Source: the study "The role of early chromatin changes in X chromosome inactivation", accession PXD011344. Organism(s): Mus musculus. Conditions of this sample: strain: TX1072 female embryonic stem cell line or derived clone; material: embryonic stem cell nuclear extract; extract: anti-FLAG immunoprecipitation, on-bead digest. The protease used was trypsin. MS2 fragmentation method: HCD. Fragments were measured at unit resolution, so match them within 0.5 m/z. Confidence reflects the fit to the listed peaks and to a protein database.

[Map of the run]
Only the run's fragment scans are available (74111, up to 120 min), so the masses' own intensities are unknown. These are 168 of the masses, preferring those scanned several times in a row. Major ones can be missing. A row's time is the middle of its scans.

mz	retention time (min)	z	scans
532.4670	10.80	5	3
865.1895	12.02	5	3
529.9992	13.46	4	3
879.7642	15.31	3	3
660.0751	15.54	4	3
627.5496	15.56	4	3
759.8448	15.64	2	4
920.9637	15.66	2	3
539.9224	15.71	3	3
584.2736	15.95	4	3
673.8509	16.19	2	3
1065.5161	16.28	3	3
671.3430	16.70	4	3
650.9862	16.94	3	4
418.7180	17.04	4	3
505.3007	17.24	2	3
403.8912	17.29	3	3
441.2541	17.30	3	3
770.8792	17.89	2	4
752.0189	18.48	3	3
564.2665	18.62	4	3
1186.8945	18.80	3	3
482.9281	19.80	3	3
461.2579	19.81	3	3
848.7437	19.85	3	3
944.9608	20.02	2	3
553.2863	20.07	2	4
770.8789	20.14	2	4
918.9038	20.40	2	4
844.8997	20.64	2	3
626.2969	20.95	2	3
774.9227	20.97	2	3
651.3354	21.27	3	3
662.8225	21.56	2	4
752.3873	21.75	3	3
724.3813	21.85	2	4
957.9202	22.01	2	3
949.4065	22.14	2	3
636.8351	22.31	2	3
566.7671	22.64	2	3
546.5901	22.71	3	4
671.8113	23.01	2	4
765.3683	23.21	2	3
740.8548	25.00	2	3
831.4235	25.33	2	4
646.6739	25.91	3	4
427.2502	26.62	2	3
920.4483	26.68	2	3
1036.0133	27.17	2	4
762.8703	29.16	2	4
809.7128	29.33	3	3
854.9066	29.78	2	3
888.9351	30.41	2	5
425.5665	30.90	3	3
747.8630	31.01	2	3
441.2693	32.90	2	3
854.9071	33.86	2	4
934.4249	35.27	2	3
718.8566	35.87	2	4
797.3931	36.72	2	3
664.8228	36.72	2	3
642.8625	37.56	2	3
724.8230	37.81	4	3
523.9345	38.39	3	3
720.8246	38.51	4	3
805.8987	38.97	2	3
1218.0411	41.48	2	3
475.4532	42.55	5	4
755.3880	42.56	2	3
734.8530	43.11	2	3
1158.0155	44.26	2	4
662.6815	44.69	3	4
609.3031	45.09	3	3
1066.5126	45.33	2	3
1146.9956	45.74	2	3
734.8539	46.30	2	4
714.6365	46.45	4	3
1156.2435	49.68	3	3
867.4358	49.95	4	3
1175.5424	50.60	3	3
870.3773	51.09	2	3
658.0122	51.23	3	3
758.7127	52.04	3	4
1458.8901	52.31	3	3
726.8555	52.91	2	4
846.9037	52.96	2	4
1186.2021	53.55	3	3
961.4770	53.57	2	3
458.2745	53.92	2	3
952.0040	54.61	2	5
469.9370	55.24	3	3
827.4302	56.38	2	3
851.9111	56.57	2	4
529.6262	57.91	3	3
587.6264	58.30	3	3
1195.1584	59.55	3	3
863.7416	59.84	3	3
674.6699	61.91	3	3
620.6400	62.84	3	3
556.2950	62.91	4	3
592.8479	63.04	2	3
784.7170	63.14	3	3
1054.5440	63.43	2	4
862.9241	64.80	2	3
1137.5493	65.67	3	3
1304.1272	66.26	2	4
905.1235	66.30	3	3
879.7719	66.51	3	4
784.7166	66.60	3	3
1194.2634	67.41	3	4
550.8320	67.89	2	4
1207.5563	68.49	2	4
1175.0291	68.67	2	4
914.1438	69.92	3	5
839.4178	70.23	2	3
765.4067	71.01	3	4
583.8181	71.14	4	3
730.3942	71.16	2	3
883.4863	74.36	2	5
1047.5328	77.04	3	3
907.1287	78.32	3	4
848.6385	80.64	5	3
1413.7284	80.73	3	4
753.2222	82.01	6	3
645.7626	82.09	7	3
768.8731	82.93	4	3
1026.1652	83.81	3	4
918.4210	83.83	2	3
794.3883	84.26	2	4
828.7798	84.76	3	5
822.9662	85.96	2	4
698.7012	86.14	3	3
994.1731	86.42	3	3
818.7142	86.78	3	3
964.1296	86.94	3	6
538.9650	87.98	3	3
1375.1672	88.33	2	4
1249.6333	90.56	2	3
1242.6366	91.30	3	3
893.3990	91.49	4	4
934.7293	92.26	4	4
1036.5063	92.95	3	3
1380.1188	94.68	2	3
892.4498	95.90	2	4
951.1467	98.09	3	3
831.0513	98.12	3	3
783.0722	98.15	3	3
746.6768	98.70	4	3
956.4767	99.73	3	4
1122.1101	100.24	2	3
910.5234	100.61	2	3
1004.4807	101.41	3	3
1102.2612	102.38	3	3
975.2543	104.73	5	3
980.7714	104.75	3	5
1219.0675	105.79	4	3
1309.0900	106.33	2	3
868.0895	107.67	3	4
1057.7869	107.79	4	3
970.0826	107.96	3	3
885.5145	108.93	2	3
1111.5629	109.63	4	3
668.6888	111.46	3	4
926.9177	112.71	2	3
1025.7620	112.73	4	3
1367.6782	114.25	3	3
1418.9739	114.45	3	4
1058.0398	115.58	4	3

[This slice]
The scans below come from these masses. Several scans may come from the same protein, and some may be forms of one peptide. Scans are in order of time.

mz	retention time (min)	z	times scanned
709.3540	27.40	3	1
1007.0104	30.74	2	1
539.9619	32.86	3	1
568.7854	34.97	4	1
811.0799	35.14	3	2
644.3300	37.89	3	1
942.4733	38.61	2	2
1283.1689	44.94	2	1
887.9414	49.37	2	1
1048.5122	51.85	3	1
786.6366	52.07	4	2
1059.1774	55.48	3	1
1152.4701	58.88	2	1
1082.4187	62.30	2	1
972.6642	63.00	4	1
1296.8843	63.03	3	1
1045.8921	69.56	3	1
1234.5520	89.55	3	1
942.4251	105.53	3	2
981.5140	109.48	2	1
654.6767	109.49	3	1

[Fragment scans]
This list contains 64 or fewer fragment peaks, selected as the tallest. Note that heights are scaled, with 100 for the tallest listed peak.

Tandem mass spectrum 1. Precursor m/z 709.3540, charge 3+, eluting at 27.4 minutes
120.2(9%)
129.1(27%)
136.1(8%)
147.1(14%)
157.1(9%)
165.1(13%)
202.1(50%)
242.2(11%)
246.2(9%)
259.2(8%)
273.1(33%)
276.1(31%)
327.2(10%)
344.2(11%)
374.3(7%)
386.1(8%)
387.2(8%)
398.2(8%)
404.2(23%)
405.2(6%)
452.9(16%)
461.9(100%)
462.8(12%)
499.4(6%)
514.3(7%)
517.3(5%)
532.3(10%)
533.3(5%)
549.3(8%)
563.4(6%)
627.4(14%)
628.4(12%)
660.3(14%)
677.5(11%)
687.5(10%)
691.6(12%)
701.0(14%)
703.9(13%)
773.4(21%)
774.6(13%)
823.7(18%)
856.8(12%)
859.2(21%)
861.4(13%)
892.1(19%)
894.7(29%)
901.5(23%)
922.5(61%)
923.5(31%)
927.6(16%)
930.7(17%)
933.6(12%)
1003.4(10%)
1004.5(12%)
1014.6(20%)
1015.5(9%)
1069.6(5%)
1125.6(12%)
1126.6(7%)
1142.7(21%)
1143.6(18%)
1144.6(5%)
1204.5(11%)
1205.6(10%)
Suggested sequence: SNAAAYLQHLC[Dioxidation]YRNDKVK (high)
From: Catenin delta-1 (Ctnnd1, P30999)
Fragment matches: 461.9: y7²⁺, 922.5: y7, 202.1: b2, 273.1: b3, 923.5: y7 M+1, 129.1: y1-H2O, 892.1: y14²⁺, 927.6: y15²⁺, 147.1: y1, 856.8: y13²⁺, 1204.5: b11, 344.2: b4, 327.2: b4-NH3, 1205.6: b11 M+1, 246.2: y2, 136.1: Y immonium, 398.2: b5-NH3, 374.3: y3, 517.3: y12³⁺, 1069.6: b10

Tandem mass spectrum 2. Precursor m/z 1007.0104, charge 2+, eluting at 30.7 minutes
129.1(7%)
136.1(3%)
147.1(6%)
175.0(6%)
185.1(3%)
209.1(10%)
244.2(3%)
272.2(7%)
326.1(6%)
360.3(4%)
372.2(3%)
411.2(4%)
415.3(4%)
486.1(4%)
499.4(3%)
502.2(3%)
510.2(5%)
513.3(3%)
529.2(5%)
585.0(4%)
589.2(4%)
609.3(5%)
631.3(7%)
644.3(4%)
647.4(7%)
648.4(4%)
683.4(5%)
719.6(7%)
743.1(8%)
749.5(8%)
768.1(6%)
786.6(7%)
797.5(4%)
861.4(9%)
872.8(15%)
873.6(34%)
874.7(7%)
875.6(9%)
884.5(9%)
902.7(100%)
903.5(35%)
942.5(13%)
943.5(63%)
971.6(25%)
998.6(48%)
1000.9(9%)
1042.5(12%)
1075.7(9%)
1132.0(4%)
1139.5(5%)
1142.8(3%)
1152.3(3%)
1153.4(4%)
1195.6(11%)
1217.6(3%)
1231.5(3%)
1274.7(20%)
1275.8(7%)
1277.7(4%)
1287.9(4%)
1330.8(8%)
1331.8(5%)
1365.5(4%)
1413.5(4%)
Suggested sequence: KN[Deamidated]GNGGPGPYVGQAGTATLPR (moderate) or KNGN[Deamidated]GGPGPYVGQAGTATLPR (very low)
From: Catenin delta-1 (Ctnnd1, P30999)
Fragment matches for the first candidate: 943.5: b10, 971.6: y10, 1042.5: b11, 1330.8: y13, 743.1: y15²⁺, 272.2: y2, 786.6: y8, 683.4: b8, 609.3: b7-NH3, 1331.8: y13 M+1, 529.2: b6, 415.3: b4, 136.1: Y immonium, 244.2: b2

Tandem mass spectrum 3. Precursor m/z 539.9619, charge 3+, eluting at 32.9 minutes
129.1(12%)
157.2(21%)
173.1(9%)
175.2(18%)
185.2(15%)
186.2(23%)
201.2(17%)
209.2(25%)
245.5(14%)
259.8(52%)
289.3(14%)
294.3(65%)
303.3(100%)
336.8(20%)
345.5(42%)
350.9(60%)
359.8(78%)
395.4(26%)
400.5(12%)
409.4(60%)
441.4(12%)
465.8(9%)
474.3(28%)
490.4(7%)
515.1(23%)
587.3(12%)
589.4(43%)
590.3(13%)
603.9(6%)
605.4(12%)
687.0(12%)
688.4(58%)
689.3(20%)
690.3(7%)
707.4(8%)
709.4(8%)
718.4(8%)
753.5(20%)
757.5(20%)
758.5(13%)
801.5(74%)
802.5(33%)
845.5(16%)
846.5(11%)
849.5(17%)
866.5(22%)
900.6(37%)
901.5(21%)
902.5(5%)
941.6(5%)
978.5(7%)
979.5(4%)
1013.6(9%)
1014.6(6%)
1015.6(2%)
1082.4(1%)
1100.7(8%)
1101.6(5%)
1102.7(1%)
Suggested sequence: HATAHSLVLVDELGR (very high)
From: DNA mismatch repair protein Msh6 (Msh6, P54276)
Fragment matches: 303.3: b6²⁺, 359.8: b7²⁺, 801.5: y7, 350.9: b7-H2O²⁺, 409.4: b8²⁺, 688.4: y6, 259.8: b5²⁺, 589.4: y5, 345.5: y3, 900.6: y8, 802.5: y7 M+1, 474.3: y4, 209.2: b2, 901.5: y8 M+1, 157.2: y1-H2O, 689.3: y6 M+1, 175.2: y1, 590.3: y5 M+1, 605.4: b6, 587.3: b6-H2O, 400.5: b8-H2O²⁺, 173.1: y3²⁺, 465.8: b9²⁺, 1013.6: y9, 1100.7: y10, 718.4: b7, 490.4: a5, 1014.6: y9 M+1, 1101.6: y10 M+1

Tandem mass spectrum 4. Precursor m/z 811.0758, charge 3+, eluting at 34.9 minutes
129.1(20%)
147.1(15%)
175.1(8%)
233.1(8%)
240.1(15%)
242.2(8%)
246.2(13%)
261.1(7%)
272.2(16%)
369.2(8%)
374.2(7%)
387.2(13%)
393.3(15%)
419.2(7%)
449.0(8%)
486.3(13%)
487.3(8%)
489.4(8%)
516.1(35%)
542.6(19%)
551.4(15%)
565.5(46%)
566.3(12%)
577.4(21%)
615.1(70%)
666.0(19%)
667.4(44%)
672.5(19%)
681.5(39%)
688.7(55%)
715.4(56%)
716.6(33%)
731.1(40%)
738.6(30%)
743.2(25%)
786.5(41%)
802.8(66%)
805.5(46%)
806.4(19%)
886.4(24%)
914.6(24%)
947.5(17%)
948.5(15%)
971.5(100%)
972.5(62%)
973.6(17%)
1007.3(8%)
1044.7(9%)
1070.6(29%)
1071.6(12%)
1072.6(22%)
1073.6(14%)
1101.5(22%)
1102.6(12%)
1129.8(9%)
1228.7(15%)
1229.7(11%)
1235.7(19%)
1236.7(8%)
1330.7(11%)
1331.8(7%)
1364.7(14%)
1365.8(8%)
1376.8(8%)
Suggested sequence: DFRKNGN[Deamidated]GGPGPYVGQAGTATLPR (low) or DFRKN[Deamidated]GNGGPGPYVGQAGTATLPR (low)
From: Catenin delta-1 (Ctnnd1, P30999)
Fragment matches for the first candidate: 971.5: y10, 972.5: y10 M+1, 715.4: y7, 805.5: prec-H2O³⁺, 786.5: y8, 731.1: b14²⁺, 681.5: b13²⁺, 716.6: y7 M+1, 1070.6: y11, 743.2: y15²⁺, 914.6: y9, 886.4: y19²⁺, 1101.5: b11, 672.5: b13-H2O²⁺, 666.0: y13²⁺, 947.5: b9, 272.2: y2, 551.4: b11²⁺, 486.3: y4, 1071.6: y11 M+1, 1102.6: b11 M+1, 1330.7: y13, 1007.3: y21²⁺, 175.1: y1, 1331.8: y13 M+1, 419.2: b3

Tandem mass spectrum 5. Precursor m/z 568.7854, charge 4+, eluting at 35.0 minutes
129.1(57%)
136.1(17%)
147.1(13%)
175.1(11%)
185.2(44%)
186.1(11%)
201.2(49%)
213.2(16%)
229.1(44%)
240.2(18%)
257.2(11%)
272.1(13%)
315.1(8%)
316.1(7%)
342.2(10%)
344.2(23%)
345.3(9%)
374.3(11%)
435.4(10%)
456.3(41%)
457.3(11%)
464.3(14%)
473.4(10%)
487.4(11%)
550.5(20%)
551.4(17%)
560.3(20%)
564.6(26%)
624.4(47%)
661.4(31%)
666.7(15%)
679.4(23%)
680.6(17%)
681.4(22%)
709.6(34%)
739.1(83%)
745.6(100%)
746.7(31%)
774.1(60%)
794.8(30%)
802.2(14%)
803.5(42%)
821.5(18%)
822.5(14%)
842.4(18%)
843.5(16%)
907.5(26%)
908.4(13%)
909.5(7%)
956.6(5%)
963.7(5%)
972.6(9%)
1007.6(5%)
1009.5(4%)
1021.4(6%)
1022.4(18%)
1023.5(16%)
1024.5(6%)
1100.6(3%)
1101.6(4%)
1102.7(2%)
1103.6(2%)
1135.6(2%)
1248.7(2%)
Suggested sequence: QQQQNVEDAMKEMQKPLAR (high)
From: BUD13 homolog (Bud13, Q8R149)
Fragment matches: 774.1: y13²⁺, 129.1: b2²⁺, 229.1: a2, 456.3: y4, 709.6: y12²⁺, 564.6: prec-H2O⁴⁺, 240.2: b2-NH3, 257.2: b2, 457.3: y4 M+1, 175.1: y1, 473.4: y12³⁺, 342.2: y3-NH3, 972.6: y8, 1100.6: y9

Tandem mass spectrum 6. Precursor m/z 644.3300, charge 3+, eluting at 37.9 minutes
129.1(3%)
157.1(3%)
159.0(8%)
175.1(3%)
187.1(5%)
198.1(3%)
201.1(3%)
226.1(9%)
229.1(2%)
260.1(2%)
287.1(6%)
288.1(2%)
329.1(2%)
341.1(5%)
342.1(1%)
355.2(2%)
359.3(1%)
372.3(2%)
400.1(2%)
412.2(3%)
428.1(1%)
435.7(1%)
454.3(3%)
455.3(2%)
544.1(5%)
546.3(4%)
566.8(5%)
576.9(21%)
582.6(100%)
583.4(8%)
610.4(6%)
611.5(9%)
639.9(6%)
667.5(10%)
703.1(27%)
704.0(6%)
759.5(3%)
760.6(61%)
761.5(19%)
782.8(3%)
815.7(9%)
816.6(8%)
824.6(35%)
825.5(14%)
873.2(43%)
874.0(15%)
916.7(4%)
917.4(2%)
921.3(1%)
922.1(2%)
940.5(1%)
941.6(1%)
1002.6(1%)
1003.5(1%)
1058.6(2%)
Suggested sequence: VSPQDANSLMANGTLTRR (very high)
From: Catenin delta-1 (Ctnnd1, P30999)
Fragment matches: 582.6: y16³⁺, 760.6: y14²⁺, 873.2: y16²⁺, 824.6: y15²⁺, 703.1: y13²⁺, 667.5: y12²⁺, 611.5: y17³⁺, 815.7: y15-H2O²⁺, 159.0: a2, 610.4: y11²⁺, 187.1: b2, 566.8: y10²⁺, 916.7: y17²⁺, 157.1: y1-H2O, 175.1: y1, 412.2: b4

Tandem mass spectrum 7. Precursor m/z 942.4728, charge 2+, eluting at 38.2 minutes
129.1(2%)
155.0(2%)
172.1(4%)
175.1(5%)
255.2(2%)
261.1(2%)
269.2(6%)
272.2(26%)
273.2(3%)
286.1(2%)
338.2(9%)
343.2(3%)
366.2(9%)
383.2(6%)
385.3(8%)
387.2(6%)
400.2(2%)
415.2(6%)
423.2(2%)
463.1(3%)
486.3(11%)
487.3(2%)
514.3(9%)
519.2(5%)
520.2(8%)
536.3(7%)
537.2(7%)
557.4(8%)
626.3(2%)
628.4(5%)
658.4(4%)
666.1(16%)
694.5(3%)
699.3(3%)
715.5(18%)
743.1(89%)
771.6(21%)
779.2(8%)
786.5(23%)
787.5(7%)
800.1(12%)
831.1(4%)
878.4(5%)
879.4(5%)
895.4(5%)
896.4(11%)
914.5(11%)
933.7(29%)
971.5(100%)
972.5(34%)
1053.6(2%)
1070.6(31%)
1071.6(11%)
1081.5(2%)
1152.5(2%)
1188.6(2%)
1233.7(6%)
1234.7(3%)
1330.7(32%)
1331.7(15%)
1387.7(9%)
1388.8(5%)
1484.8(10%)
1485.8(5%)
Suggested sequence: NGNGGPGPYVGQAGTATLPR (very high)
From: Catenin delta-1 (Ctnnd1, P30999)
Fragment matches: 971.5: y10, 743.1: y15²⁺, 972.5: y10 M+1, 1330.7: y13, 1070.6: y11, 933.7: prec-H2O²⁺, 272.2: y2, 786.5: y8, 771.6: y16²⁺, 715.5: y7, 666.1: y13²⁺, 1331.7: y13 M+1, 800.1: y17²⁺, 914.5: y9, 1071.6: y11 M+1, 486.3: y4, 896.4: b10-NH3, 1484.8: y15, 1387.7: y14, 385.3: y3, 557.4: y5, 536.3: b7-H2O, 787.5: y8 M+1, 383.2: b5-NH3, 1233.7: y12, 269.2: b3-NH3, 1485.8: y15 M+1, 895.4: b10-H2O, 1388.8: y14 M+1, 175.1: y1, 658.4: y6, 172.1: b2, 1234.7: y12 M+1, 694.5: y14²⁺, 343.2: b4, 286.1: b3, 400.2: b5, 487.3: y4 M+1, 255.2: y2-NH3, 155.0: b2-NH3, 1152.5: b13-NH3, 1053.6: y11-NH3, 1081.5: b12-NH3

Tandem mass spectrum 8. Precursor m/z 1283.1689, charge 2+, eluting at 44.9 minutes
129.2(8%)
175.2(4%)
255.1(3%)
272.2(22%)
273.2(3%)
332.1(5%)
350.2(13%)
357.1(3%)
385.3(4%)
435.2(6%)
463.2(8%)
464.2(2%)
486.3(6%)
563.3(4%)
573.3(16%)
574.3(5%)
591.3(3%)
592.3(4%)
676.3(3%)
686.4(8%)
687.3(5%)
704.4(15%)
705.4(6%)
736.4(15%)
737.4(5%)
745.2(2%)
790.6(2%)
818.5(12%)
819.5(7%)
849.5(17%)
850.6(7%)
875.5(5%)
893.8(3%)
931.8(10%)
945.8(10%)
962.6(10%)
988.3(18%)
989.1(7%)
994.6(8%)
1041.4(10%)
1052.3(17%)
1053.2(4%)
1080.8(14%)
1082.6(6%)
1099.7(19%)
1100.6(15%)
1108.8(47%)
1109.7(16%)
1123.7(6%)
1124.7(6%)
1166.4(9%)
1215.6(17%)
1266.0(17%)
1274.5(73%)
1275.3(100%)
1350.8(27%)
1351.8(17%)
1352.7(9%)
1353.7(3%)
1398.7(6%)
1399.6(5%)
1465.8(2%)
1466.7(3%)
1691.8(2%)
Suggested sequence: FSDLKLNGPQDHNHLLYSTIPR (very high)
From: Catenin delta-1 (Ctnnd1, P30999)
Fragment matches: 1274.5: prec-H2O²⁺, 1108.8: y19²⁺, 1350.8: y11, 272.2: y2, 1099.7: y9, 988.3: y17²⁺ or b17-H2O²⁺, 1351.8: y11 M+1, 849.5: y7, 1215.6: b11, 1052.3: y18²⁺, 573.3: y5 or b5-H2O, 736.4: y6, 704.4: b6, 1100.6: b10, 350.2: b3, 818.5: b7, 962.6: y8, 931.8: y16²⁺, 1352.7: b12, 1166.4: y20²⁺, 463.2: b4, 686.4: b6-H2O, 850.6: y7 M+1, 819.5: b7 M+1, 486.3: y4, 435.2: a4, 705.4: b6 M+1, 332.1: b3-H2O, 875.5: b8, 737.4: y6 M+1, 563.3: a5, 385.3: y3, 175.2: y1, 591.3: b5, 1353.7: b12 M+1, 255.1: y2-NH3, 1466.7: b13, 790.6: a7, 1465.8: y12, 464.2: b4 M+1

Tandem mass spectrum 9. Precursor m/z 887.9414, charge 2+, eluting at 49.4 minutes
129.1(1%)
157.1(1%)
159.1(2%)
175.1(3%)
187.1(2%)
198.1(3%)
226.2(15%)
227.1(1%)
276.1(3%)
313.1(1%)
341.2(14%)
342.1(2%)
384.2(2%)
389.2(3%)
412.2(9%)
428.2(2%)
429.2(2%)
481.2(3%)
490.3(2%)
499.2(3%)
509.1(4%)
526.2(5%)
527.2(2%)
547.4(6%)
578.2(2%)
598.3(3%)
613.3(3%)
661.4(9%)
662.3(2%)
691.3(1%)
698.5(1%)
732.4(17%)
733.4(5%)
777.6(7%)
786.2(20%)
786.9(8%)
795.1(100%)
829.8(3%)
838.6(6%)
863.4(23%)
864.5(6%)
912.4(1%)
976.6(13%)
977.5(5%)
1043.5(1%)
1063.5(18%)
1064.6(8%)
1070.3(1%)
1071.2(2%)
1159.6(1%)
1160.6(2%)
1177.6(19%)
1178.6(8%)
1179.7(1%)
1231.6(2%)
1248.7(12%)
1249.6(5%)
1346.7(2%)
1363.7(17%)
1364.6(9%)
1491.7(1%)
Against scan 6, this peptide measures about 156.10 Da lighter. Recurring here: scan 6's b2, b4 and y1. Moved by the same mass, divided by the ion's charge: that scan's y16²⁺ to 795.1 (y15²⁺ here), y17²⁺ to 838.6 (y16²⁺ here).
Suggested sequence: VSPQDANSLMANGTLTR (very high)
From: Catenin delta-1 (Ctnnd1, P30999)
Fragment matches: 795.1: y15²⁺, 863.4: y8, 1177.6: y11, 1063.5: y10, 1363.7: y13, 732.4: y7, 976.6: y9, 1248.7: y12, 1364.6: y13 M+1, 661.4: y6, 412.2: b4, 1178.6: y11 M+1, 1064.6: y10 M+1, 547.4: y5, 864.5: y8 M+1, 838.6: y16²⁺, 733.4: y7 M+1, 977.5: y9 M+1, 1249.6: y12 M+1, 509.1: b5-H2O, 389.2: y3, 499.2: a5, 276.1: y2, 175.1: y1, 598.3: b6, 527.2: b5, 490.3: y4, 662.3: y6 M+1, 187.1: b2, 159.1: a2, 1043.5: b10, 912.4: b9, 1159.6: y11-H2O

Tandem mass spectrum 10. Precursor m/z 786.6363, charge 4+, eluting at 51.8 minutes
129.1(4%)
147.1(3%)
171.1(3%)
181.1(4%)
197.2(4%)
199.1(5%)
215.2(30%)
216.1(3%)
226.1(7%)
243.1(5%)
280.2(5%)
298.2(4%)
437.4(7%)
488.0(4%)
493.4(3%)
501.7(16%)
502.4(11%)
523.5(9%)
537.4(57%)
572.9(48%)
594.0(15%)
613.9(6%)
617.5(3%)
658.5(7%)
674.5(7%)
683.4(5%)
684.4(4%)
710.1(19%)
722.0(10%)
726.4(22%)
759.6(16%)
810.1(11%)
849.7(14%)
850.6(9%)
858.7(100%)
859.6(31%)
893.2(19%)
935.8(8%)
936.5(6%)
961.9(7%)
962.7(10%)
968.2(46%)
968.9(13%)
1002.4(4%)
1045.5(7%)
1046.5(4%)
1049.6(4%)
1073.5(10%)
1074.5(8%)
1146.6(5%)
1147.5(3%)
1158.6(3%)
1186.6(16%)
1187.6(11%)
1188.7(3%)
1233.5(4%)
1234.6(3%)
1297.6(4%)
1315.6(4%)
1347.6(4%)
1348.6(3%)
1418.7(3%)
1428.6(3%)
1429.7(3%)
Suggested sequence: EIPQAERYQEALPTVANSTGPHAASCFGAK (very high)
From: Catenin delta-1 (Ctnnd1, P30999)
Fragment matches: 858.7: y18²⁺, 572.9: y18³⁺, 968.2: y28³⁺, 215.2: a2, 710.1: y15²⁺, 893.2: y26³⁺, 1186.6: b22-H2O²⁺, 759.6: y16²⁺, 849.7: y18-H2O²⁺, 810.1: y17²⁺, 523.5: y11²⁺, 935.8: y27³⁺, 674.5: y14²⁺, 658.5: b11²⁺, 1045.5: y11, 1146.6: y12, 243.1: b2, 683.4: y7, 1347.6: y14, 129.1: y1-H2O, 1315.6: b11, 1046.5: y11 M+1, 1297.6: b11-H2O, 1233.5: y13, 617.5: y13²⁺, 1147.5: y12 M+1, 1429.7: b12 M+1, 1428.6: b12, 147.1: y1, 1348.6: y14 M+1, 1418.7: y15, 1234.6: y13 M+1

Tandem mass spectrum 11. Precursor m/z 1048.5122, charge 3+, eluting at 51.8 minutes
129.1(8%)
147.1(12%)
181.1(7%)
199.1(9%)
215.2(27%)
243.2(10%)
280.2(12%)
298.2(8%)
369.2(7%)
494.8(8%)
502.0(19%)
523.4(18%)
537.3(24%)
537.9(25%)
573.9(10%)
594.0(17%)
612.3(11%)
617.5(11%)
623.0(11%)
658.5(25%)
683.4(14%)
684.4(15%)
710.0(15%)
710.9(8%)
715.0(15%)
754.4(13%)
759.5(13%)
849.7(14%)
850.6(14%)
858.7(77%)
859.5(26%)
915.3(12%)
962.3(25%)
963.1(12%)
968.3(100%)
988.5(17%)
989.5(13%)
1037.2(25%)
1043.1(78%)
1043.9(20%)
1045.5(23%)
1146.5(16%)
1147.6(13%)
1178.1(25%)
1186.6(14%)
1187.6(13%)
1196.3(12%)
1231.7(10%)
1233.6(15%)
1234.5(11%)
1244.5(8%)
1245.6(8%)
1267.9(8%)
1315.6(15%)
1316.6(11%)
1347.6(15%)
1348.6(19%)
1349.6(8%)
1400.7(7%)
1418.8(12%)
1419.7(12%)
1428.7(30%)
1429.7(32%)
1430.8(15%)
Same neutral mass as scan 10, in a different charge state and at about the same time. Shared peaks include scan 10's y12, y13, y13²⁺, y14, y15, y15²⁺, y16²⁺ and y18²⁺.
Suggested sequence: EIPQAERYQEALPTVANSTGPHAASCFGAK (very high)
From: Catenin delta-1 (Ctnnd1, P30999)
Fragment matches: 858.7: y18²⁺, 1429.7: b12 M+1, 1428.7: b12, 215.2: a2, 658.5: b11²⁺, 1045.5: y11, 523.4: y11²⁺, 988.5: y10, 1146.5: y12, 710.0: y15²⁺, 1347.6: y14, 715.0: b12²⁺, 1233.6: y13, 1315.6: b11, 683.4: y7, 1186.6: b22-H2O²⁺, 989.5: y10 M+1, 1147.6: y12 M+1, 759.5: y16²⁺, 754.4: y8, 1418.8: y15, 1419.7: y15 M+1, 915.3: y19²⁺, 147.1: y1, 1316.6: b11 M+1, 617.5: y13²⁺, 1234.5: y13 M+1, 623.0: b10²⁺, 612.3: y6, 573.9: y12²⁺, 243.2: b2, 1244.5: b10, 129.1: y1-H2O, 1245.6: b10 M+1

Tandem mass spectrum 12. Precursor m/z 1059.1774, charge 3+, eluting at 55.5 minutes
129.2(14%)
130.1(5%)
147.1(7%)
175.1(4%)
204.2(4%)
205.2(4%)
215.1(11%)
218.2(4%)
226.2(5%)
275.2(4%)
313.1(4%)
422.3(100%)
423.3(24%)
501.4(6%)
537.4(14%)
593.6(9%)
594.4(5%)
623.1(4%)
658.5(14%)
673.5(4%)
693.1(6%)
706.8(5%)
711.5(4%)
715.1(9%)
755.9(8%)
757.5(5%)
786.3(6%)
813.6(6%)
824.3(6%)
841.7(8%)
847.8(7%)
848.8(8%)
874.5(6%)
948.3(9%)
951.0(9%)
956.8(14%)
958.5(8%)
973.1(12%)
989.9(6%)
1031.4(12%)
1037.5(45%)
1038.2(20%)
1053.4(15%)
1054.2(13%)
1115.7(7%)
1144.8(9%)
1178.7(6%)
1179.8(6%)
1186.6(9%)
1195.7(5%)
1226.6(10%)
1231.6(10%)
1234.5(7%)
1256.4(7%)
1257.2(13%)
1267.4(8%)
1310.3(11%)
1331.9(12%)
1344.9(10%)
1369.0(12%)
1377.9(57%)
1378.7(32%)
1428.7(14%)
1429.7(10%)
Suggested sequence: EIPQAERYQEALPTVANSTGPHAASC[Dioxidation]FGAK (very low)
From: Catenin delta-1 (Ctnnd1, P30999), if the peptide is right
Fragment matches: 422.3: y4, 1377.9: b26²⁺, 423.3: y4 M+1, 1053.4: prec-H2O³⁺, 129.2: y1-H2O, 658.5: b11²⁺, 1428.7: b12, 1031.4: y21²⁺, 1310.3: b25²⁺ or y25-H2O²⁺, 215.1: a2, 1429.7: b12 M+1, 1226.6: b10-H2O, 1186.6: b22-H2O²⁺, 715.1: y7 or b12²⁺, 1115.7: b9, 147.1: y1, 824.3: b7, 786.3: y8, 1178.7: y12, 874.5: y18²⁺, 1195.7: b22²⁺, 218.2: y2, 275.2: y3

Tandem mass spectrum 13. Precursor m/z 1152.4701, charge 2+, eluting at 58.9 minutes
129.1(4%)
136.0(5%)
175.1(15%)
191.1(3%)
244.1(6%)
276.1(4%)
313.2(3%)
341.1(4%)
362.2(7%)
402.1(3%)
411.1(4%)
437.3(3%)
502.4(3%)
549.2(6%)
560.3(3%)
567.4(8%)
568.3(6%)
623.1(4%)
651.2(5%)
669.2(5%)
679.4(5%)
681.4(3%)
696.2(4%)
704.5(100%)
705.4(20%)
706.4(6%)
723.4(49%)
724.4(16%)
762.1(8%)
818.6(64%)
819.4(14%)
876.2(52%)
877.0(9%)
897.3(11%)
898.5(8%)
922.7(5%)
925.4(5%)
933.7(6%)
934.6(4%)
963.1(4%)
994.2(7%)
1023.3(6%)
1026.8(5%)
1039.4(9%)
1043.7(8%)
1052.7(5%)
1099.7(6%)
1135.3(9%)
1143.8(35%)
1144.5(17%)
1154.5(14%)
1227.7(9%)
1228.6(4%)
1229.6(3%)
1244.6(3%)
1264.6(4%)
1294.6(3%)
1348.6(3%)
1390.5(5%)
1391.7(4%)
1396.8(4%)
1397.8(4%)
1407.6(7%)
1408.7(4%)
Suggested sequence: SMGYDDLDYGMMSDYGTARR (very high)
From: Catenin delta-1 (Ctnnd1, P30999)
Fragment matches: 704.5: y12²⁺, 818.6: y14²⁺, 876.2: y15²⁺, 723.4: y6, 1143.8: prec-H2O²⁺, 724.4: y6 M+1, 175.1: y1, 897.3: b8, 1039.4: y9-NH3, 1227.7: y11-NH3, 762.1: y13²⁺, 898.5: b8 M+1, 1407.6: y12, 136.0: Y immonium, 669.2: b6, 1390.5: y12-NH3, 925.4: y8, 651.2: b6-H2O, 1408.7: y12 M+1, 1228.6: y11-NH3 M+1, 1391.7: y12-NH3 M+1, 411.1: a4, 276.1: b3, 1244.6: y11, 402.1: y3, 191.1: a2, 560.3: y5, 313.2: y2-H2O

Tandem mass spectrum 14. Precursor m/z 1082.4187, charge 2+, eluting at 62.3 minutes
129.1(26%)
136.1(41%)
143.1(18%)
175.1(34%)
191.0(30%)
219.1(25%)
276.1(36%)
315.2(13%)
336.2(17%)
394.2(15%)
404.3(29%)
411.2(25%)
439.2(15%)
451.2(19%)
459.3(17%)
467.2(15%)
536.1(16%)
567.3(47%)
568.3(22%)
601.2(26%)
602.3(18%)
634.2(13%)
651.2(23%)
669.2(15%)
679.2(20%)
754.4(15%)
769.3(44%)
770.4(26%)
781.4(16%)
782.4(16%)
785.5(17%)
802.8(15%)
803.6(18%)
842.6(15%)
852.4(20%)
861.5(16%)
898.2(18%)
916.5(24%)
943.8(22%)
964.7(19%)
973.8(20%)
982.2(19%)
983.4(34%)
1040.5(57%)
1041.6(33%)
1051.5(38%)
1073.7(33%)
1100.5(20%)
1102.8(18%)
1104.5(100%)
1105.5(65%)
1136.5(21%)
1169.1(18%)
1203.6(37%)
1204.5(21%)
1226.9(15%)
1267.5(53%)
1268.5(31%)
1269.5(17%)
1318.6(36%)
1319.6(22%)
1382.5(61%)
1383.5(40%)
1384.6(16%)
Relative to scan 13, the neutral mass is about 140.10 Da lighter. The peaks in common include scan 13's b3, b6 and y1. Shifted by that mass: scan 13's y11 to 1104.5 (y10 here), y12 to 1267.5 (y11 here).
Suggested sequence: SMGYDDLDYGMM[Oxidation]SDYGTAR (high)
From: Catenin delta-1 (Ctnnd1, P30999)
Fragment matches: 1104.5: y10, 1105.5: y10 M+1, 1382.5: y12, 1267.5: y11, 567.3: y5, 769.3: y7, 136.1: Y immonium, 1383.5: y12 M+1, 276.1: b3, 175.1: y1, 1073.7: prec-H2O²⁺, 1268.5: y11 M+1, 191.0: a2, 404.3: y4, 770.4: y7 M+1, 411.2: a4, 219.1: b2, 916.5: y8, 651.2: b6-H2O, 568.3: y5 M+1, 782.4: b7, 536.1: b5-H2O, 669.2: b6, 754.4: a7, 439.2: b4

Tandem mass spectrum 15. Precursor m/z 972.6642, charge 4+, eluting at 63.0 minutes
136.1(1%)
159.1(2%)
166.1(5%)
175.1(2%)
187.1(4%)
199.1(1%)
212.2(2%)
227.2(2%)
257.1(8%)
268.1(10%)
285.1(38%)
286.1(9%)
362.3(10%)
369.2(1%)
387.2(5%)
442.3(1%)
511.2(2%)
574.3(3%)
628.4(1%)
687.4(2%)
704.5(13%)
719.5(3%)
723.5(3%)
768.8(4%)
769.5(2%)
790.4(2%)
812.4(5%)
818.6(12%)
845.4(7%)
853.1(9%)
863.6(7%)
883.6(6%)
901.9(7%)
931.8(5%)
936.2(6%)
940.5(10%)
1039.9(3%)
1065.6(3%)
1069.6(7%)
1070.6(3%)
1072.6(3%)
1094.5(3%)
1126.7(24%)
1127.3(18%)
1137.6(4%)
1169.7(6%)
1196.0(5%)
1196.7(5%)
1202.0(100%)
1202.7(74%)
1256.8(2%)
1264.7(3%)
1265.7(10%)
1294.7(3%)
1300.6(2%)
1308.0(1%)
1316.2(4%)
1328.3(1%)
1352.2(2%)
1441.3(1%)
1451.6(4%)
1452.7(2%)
Compared with scan 13, the neutral mass is about 1583.70 Da heavier. Shared peaks include that scan's y1, y6, y12²⁺ and y14²⁺.
Suggested sequence: FHPEPYGLEDDQRSMGYDDLDYGMMSDYGTARR (very high)
From: Catenin delta-1 (Ctnnd1, P30999)
Fragment matches: 1202.0: y31³⁺, 285.1: b2, 1127.3: b19²⁺, 704.5: y12²⁺, 818.6: y14²⁺, 940.5: y24³⁺, 268.1: b2-NH3, 362.3: y6²⁺, 257.1: a2, 1069.6: b18²⁺, 863.6: y22³⁺, 166.1: y2²⁺, 768.8: y20³⁺, 723.5: y6, 1294.7: y22²⁺, 1039.9: y27³⁺, 175.1: y1, 1352.2: y23²⁺, 511.2: b4, 1300.6: b11, 136.1: Y immonium

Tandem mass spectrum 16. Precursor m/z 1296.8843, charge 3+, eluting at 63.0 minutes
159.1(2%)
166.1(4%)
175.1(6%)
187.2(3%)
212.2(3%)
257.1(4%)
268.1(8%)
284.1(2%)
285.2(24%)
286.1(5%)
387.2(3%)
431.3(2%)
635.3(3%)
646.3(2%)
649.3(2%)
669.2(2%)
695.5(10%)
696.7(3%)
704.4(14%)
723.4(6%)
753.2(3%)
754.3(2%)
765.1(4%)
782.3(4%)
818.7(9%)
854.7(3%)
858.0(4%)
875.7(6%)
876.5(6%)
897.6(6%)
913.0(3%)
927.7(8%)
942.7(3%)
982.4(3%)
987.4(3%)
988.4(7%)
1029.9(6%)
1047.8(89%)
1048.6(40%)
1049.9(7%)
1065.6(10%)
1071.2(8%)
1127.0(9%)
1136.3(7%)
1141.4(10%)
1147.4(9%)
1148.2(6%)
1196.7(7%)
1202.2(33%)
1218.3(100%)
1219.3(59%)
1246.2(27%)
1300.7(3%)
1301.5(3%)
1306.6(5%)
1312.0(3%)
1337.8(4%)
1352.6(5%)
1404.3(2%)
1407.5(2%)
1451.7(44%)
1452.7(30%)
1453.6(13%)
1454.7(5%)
Suggested sequence: FHPEPYGLEDDQRSMGYDDLDYGMMSDYGTARR isolated at M+1 (high)
From: Catenin delta-1 (Ctnnd1, P30999)
Fragment matches: 1202.2: y31³⁺, 285.2: b2, 704.4: y12²⁺, 695.5: y12-H2O²⁺, 818.7: y14²⁺, 1127.0: b19²⁺, 723.4: y6, 175.1: y1, 257.1: a2, 166.1: y2²⁺, 1300.7: b11

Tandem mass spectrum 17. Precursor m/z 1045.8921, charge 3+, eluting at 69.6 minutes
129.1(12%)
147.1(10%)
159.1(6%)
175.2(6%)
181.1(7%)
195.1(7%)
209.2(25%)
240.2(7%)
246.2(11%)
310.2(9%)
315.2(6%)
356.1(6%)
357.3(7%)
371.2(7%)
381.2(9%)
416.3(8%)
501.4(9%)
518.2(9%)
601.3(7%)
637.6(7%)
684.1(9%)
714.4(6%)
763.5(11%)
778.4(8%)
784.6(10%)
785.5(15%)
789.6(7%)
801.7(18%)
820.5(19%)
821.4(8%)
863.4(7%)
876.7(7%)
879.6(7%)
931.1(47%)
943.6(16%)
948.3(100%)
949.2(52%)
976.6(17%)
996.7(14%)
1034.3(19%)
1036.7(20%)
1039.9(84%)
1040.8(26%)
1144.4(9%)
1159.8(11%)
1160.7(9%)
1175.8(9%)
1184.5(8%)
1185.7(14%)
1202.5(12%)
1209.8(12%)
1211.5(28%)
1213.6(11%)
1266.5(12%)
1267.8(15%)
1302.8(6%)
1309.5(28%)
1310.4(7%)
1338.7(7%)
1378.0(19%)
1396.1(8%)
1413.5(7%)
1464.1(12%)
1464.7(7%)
Suggested sequence: HATAHSLVLVDELGRGTATFDGTAIANAVVK isolated at M+1 (very high)
From: DNA mismatch repair protein Msh6 (Msh6, P54276)
Fragment matches: 1039.9: prec-H2O³⁺, 931.1: b28³⁺, 1211.5: b24²⁺, 1309.5: y26²⁺, 209.2: b2, 1378.0: y27²⁺, 976.6: y29³⁺, 943.6: y10, 1267.8: b25²⁺, 785.5: y8, 129.1: y1-H2O, 1202.5: b24-H2O²⁺ or b24-NH3²⁺, 1464.1: y29²⁺, 1159.8: y23²⁺, 246.2: y2, 147.1: y1, 381.2: b4, 1144.4: b11, 1175.8: b23²⁺, 518.2: b5, 310.2: b3, 416.3: y4, 1396.1: b28²⁺, 1413.5: y28²⁺, 879.6: b17²⁺, 601.3: y6, 181.1: a2, 637.6: b12²⁺, 714.4: y7

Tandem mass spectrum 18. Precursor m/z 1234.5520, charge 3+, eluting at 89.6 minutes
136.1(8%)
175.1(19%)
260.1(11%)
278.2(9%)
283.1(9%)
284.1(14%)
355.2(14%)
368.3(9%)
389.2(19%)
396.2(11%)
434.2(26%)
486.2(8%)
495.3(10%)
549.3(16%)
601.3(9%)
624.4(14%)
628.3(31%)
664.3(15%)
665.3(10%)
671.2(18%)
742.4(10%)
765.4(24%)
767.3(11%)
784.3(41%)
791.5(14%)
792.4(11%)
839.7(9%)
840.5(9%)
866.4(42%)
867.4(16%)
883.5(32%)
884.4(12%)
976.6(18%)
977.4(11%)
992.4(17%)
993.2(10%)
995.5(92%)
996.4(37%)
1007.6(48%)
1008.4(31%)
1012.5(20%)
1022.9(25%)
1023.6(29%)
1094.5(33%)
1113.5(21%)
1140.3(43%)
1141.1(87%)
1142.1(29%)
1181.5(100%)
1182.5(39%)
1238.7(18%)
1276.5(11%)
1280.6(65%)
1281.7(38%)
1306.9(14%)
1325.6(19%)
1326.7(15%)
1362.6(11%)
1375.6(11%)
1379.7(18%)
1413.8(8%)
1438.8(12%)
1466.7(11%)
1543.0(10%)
Suggested sequence: MQEPGQIVETYTEEDPEGAMSVVSVETTDDGTTR (very high)
From: Catenin delta-1 (Ctnnd1, P30999)
Fragment matches: 1181.5: y11, 995.5: y9, 1280.6: y12, 866.4: y8, 784.3: b7, 1182.5: y11 M+1, 1281.7: y12 M+1, 996.4: y9 M+1, 1094.5: y10, 883.5: b8, 1008.4: b18-H2O²⁺, 434.2: y4, 765.4: y7, 1113.5: b10, 1012.5: b9, 389.2: b3, 175.1: y1, 976.6: y19²⁺, 671.2: b6, 1379.7: y13, 549.3: y5, 867.4: y8 M+1, 664.3: y6, 884.4: b8 M+1, 1276.5: b11, 767.3: b7-NH3, 1362.6: y13-NH3, 260.1: b2, 1466.7: y14, 486.2: b4, 136.1: Y immonium

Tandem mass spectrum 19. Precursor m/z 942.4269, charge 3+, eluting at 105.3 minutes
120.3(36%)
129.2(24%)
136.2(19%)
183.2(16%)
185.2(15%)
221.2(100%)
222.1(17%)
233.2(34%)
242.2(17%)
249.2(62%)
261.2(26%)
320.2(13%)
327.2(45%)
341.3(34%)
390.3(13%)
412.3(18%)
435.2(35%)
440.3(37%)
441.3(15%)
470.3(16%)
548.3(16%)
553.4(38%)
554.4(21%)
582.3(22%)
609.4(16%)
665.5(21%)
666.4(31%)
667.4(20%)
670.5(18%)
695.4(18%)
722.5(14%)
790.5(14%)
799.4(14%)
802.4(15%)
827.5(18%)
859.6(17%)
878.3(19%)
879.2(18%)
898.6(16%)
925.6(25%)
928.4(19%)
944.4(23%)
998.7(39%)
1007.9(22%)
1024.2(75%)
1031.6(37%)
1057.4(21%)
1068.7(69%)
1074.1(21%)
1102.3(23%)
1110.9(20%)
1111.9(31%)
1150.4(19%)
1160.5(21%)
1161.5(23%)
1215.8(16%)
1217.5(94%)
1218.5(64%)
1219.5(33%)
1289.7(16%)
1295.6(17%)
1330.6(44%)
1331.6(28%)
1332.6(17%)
Suggested sequence: TFFGDDFIPNDILIGCEEEAEEHGK (very high)
From: DNA mismatch repair protein Msh6 (Msh6, P54276)
Fragment matches: 221.2: a2, 1217.5: y11, 1218.5: y11 M+1, 249.2: b2, 1330.6: y12, 998.7: y18²⁺, 120.3: F immonium, 435.2: b4-H2O, 341.3: y3, 1331.6: y12 M+1, 129.2: y1-H2O, 582.3: y5-NH3, 1160.5: y10, 1057.4: y9, 928.4: y8, 670.5: y6, 827.5: y15-H2O²⁺, 609.4: y11²⁺, 470.3: y4, 1215.8: y22²⁺, 802.4: a7, 722.5: y13²⁺, 799.4: y7

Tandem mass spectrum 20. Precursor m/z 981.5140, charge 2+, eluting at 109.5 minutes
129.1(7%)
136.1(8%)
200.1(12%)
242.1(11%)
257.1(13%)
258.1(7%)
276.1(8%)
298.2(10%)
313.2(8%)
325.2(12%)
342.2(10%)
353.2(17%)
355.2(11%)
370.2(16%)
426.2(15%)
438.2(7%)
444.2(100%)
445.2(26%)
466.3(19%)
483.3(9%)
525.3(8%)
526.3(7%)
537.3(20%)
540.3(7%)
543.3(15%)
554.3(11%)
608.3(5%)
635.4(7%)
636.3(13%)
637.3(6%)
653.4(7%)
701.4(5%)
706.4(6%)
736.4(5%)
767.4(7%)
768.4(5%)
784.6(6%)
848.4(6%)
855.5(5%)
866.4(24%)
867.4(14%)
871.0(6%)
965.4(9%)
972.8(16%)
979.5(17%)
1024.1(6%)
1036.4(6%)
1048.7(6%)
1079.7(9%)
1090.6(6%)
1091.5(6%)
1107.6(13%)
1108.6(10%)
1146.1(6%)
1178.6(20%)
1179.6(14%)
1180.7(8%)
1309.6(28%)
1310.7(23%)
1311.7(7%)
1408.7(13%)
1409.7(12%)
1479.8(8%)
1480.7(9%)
Suggested sequence: QAGLLAVMAQLGCYVPAEK (very high)
From: DNA mismatch repair protein Msh6 (Msh6, P54276)
Fragment matches: 444.2: y4, 1309.6: y12, 445.2: y4 M+1, 866.4: y8, 1310.7: y12 M+1, 537.3: b6-NH3, 1178.6: y11, 466.3: b5-NH3, 353.2: b4-NH3, 979.5: y9, 972.8: prec-H2O²⁺, 370.2: b4, 426.2: y4-H2O, 543.3: y5, 1179.6: y11 M+1, 867.4: y8 M+1, 257.1: b3, 1107.6: y10, 1408.7: y13, 636.3: b7-NH3, 200.1: b2, 1409.7: y13 M+1, 554.3: b6, 342.2: a4, 1108.6: y10 M+1, 1079.7: b11-NH3, 483.3: b5, 525.3: y5-H2O, 136.1: Y immonium, 1479.8: y14, 276.1: y2, 635.4: b7-H2O, 129.1: y1-H2O, 767.4: b8-NH3, 653.4: b7, 1090.6: y10-NH3, 784.6: b8, 706.4: y6, 637.3: b7-NH3 M+1, 848.4: y8-H2O, 855.5: b9

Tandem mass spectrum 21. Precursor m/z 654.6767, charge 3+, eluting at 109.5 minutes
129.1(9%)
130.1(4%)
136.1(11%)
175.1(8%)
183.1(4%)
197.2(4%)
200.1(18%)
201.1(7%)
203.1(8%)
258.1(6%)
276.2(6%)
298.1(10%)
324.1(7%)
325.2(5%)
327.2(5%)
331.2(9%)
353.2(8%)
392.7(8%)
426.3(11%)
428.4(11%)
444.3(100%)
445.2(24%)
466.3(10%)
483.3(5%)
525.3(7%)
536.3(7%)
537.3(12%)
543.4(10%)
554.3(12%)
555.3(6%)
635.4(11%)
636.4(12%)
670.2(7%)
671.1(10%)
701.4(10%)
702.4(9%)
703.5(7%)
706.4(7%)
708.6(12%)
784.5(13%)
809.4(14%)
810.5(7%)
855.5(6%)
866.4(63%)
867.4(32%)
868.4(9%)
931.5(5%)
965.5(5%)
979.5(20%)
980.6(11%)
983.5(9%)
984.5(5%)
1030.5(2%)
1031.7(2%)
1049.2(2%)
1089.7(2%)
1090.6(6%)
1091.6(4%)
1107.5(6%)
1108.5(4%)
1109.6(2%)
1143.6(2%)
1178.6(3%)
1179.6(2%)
The same neutral mass as scan 20, at another charge and at about the same time. The peaks in common include that scan's y2, y4, y5, y6, y8, y9, y10 and y11.
Suggested sequence: QAGLLAVMAQLGCYVPAEK (very high)
From: DNA mismatch repair protein Msh6 (Msh6, P54276)
Fragment matches: 444.3: y4, 866.4: y8, 867.4: y8 M+1, 445.2: y4 M+1, 979.5: y9, 200.1: b2, 809.4: y7, 784.5: b8, 554.3: b6 or y10²⁺, 636.4: b7-NH3, 537.3: b6-NH3, 635.4: b7-H2O, 980.6: y9 M+1, 136.1: Y immonium, 426.3: y4-H2O, 428.4: b9²⁺, 543.4: y5, 701.4: b14-H2O²⁺, 466.3: b5-NH3, 983.5: b10, 129.1: y1-H2O or b3²⁺, 353.2: b4-NH3, 525.3: y5-H2O, 536.3: b6-H2O, 810.5: y7 M+1, 706.4: y6, 855.5: b9, 276.2: y2, 1107.5: y10, 1090.6: y10-NH3, 258.1: y2-H2O, 483.3: b5, 965.5: b10-H2O, 984.5: b10 M+1, 183.1: b2-NH3, 1091.6: y10-NH3 M+1, 1108.5: y10 M+1, 1178.6: y11, 1179.6: y11 M+1

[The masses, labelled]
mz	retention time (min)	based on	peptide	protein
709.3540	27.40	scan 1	SNAAAYLQHLC[Dioxidation]YRNDKVK	Ctnnd1
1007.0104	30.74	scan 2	KN[Deamidated]GNGGPGPYVGQAGTATLPR (site uncertain)	Ctnnd1
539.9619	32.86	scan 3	HATAHSLVLVDELGR	Msh6
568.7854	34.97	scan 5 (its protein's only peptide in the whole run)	QQQQNVEDAMKEMQKPLAR	Bud13 (rests on one peptide)
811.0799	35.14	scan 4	DFRKNGN[Deamidated]GGPGPYVGQAGTATLPR (site uncertain)	Ctnnd1
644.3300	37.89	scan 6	VSPQDANSLMANGTLTRR	Ctnnd1
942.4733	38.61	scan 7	NGNGGPGPYVGQAGTATLPR	Ctnnd1
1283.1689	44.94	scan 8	FSDLKLNGPQDHNHLLYSTIPR	Ctnnd1
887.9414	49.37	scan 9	VSPQDANSLMANGTLTR	Ctnnd1
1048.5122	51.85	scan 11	EIPQAERYQEALPTVANSTGPHAASCFGAK	Ctnnd1
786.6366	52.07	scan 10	EIPQAERYQEALPTVANSTGPHAASCFGAK	Ctnnd1
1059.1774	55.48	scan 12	EIPQAERYQEALPTVANSTGPHAASC[Dioxidation]FGAK (only a guess)	Ctnnd1, if the peptide is right
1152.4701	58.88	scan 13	SMGYDDLDYGMMSDYGTARR	Ctnnd1
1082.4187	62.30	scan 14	SMGYDDLDYGMM[Oxidation]SDYGTAR	Ctnnd1
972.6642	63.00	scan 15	FHPEPYGLEDDQRSMGYDDLDYGMMSDYGTARR	Ctnnd1
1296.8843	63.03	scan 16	FHPEPYGLEDDQRSMGYDDLDYGMMSDYGTARR isolated at M+1	Ctnnd1
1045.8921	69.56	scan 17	HATAHSLVLVDELGRGTATFDGTAIANAVVK isolated at M+1	Msh6
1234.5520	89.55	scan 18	MQEPGQIVETYTEEDPEGAMSVVSVETTDDGTTR	Ctnnd1
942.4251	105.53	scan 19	TFFGDDFIPNDILIGCEEEAEEHGK	Msh6
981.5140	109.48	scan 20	QAGLLAVMAQLGCYVPAEK	Msh6
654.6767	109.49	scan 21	QAGLLAVMAQLGCYVPAEK	Msh6

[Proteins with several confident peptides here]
- Scans 1, 2, 4, 6, 7, 8, 9, 10, 11, 13, 14, 15, 16 and 18: 12 peptides of Catenin delta-1 (Ctnnd1, P30999). These scans cover residues 46-63, 80-135, 181-204, 275-307, 384-401 and 593-622 of its 938 residues. Scan 12 may belong here too.
- Scans 3, 17, 19, 20 and 21: 4 peptides of DNA mismatch repair protein Msh6 (Msh6, P54276). These scans cover residues 1100-1124, 1144-1162 and 1201-1231 of its 1358 residues.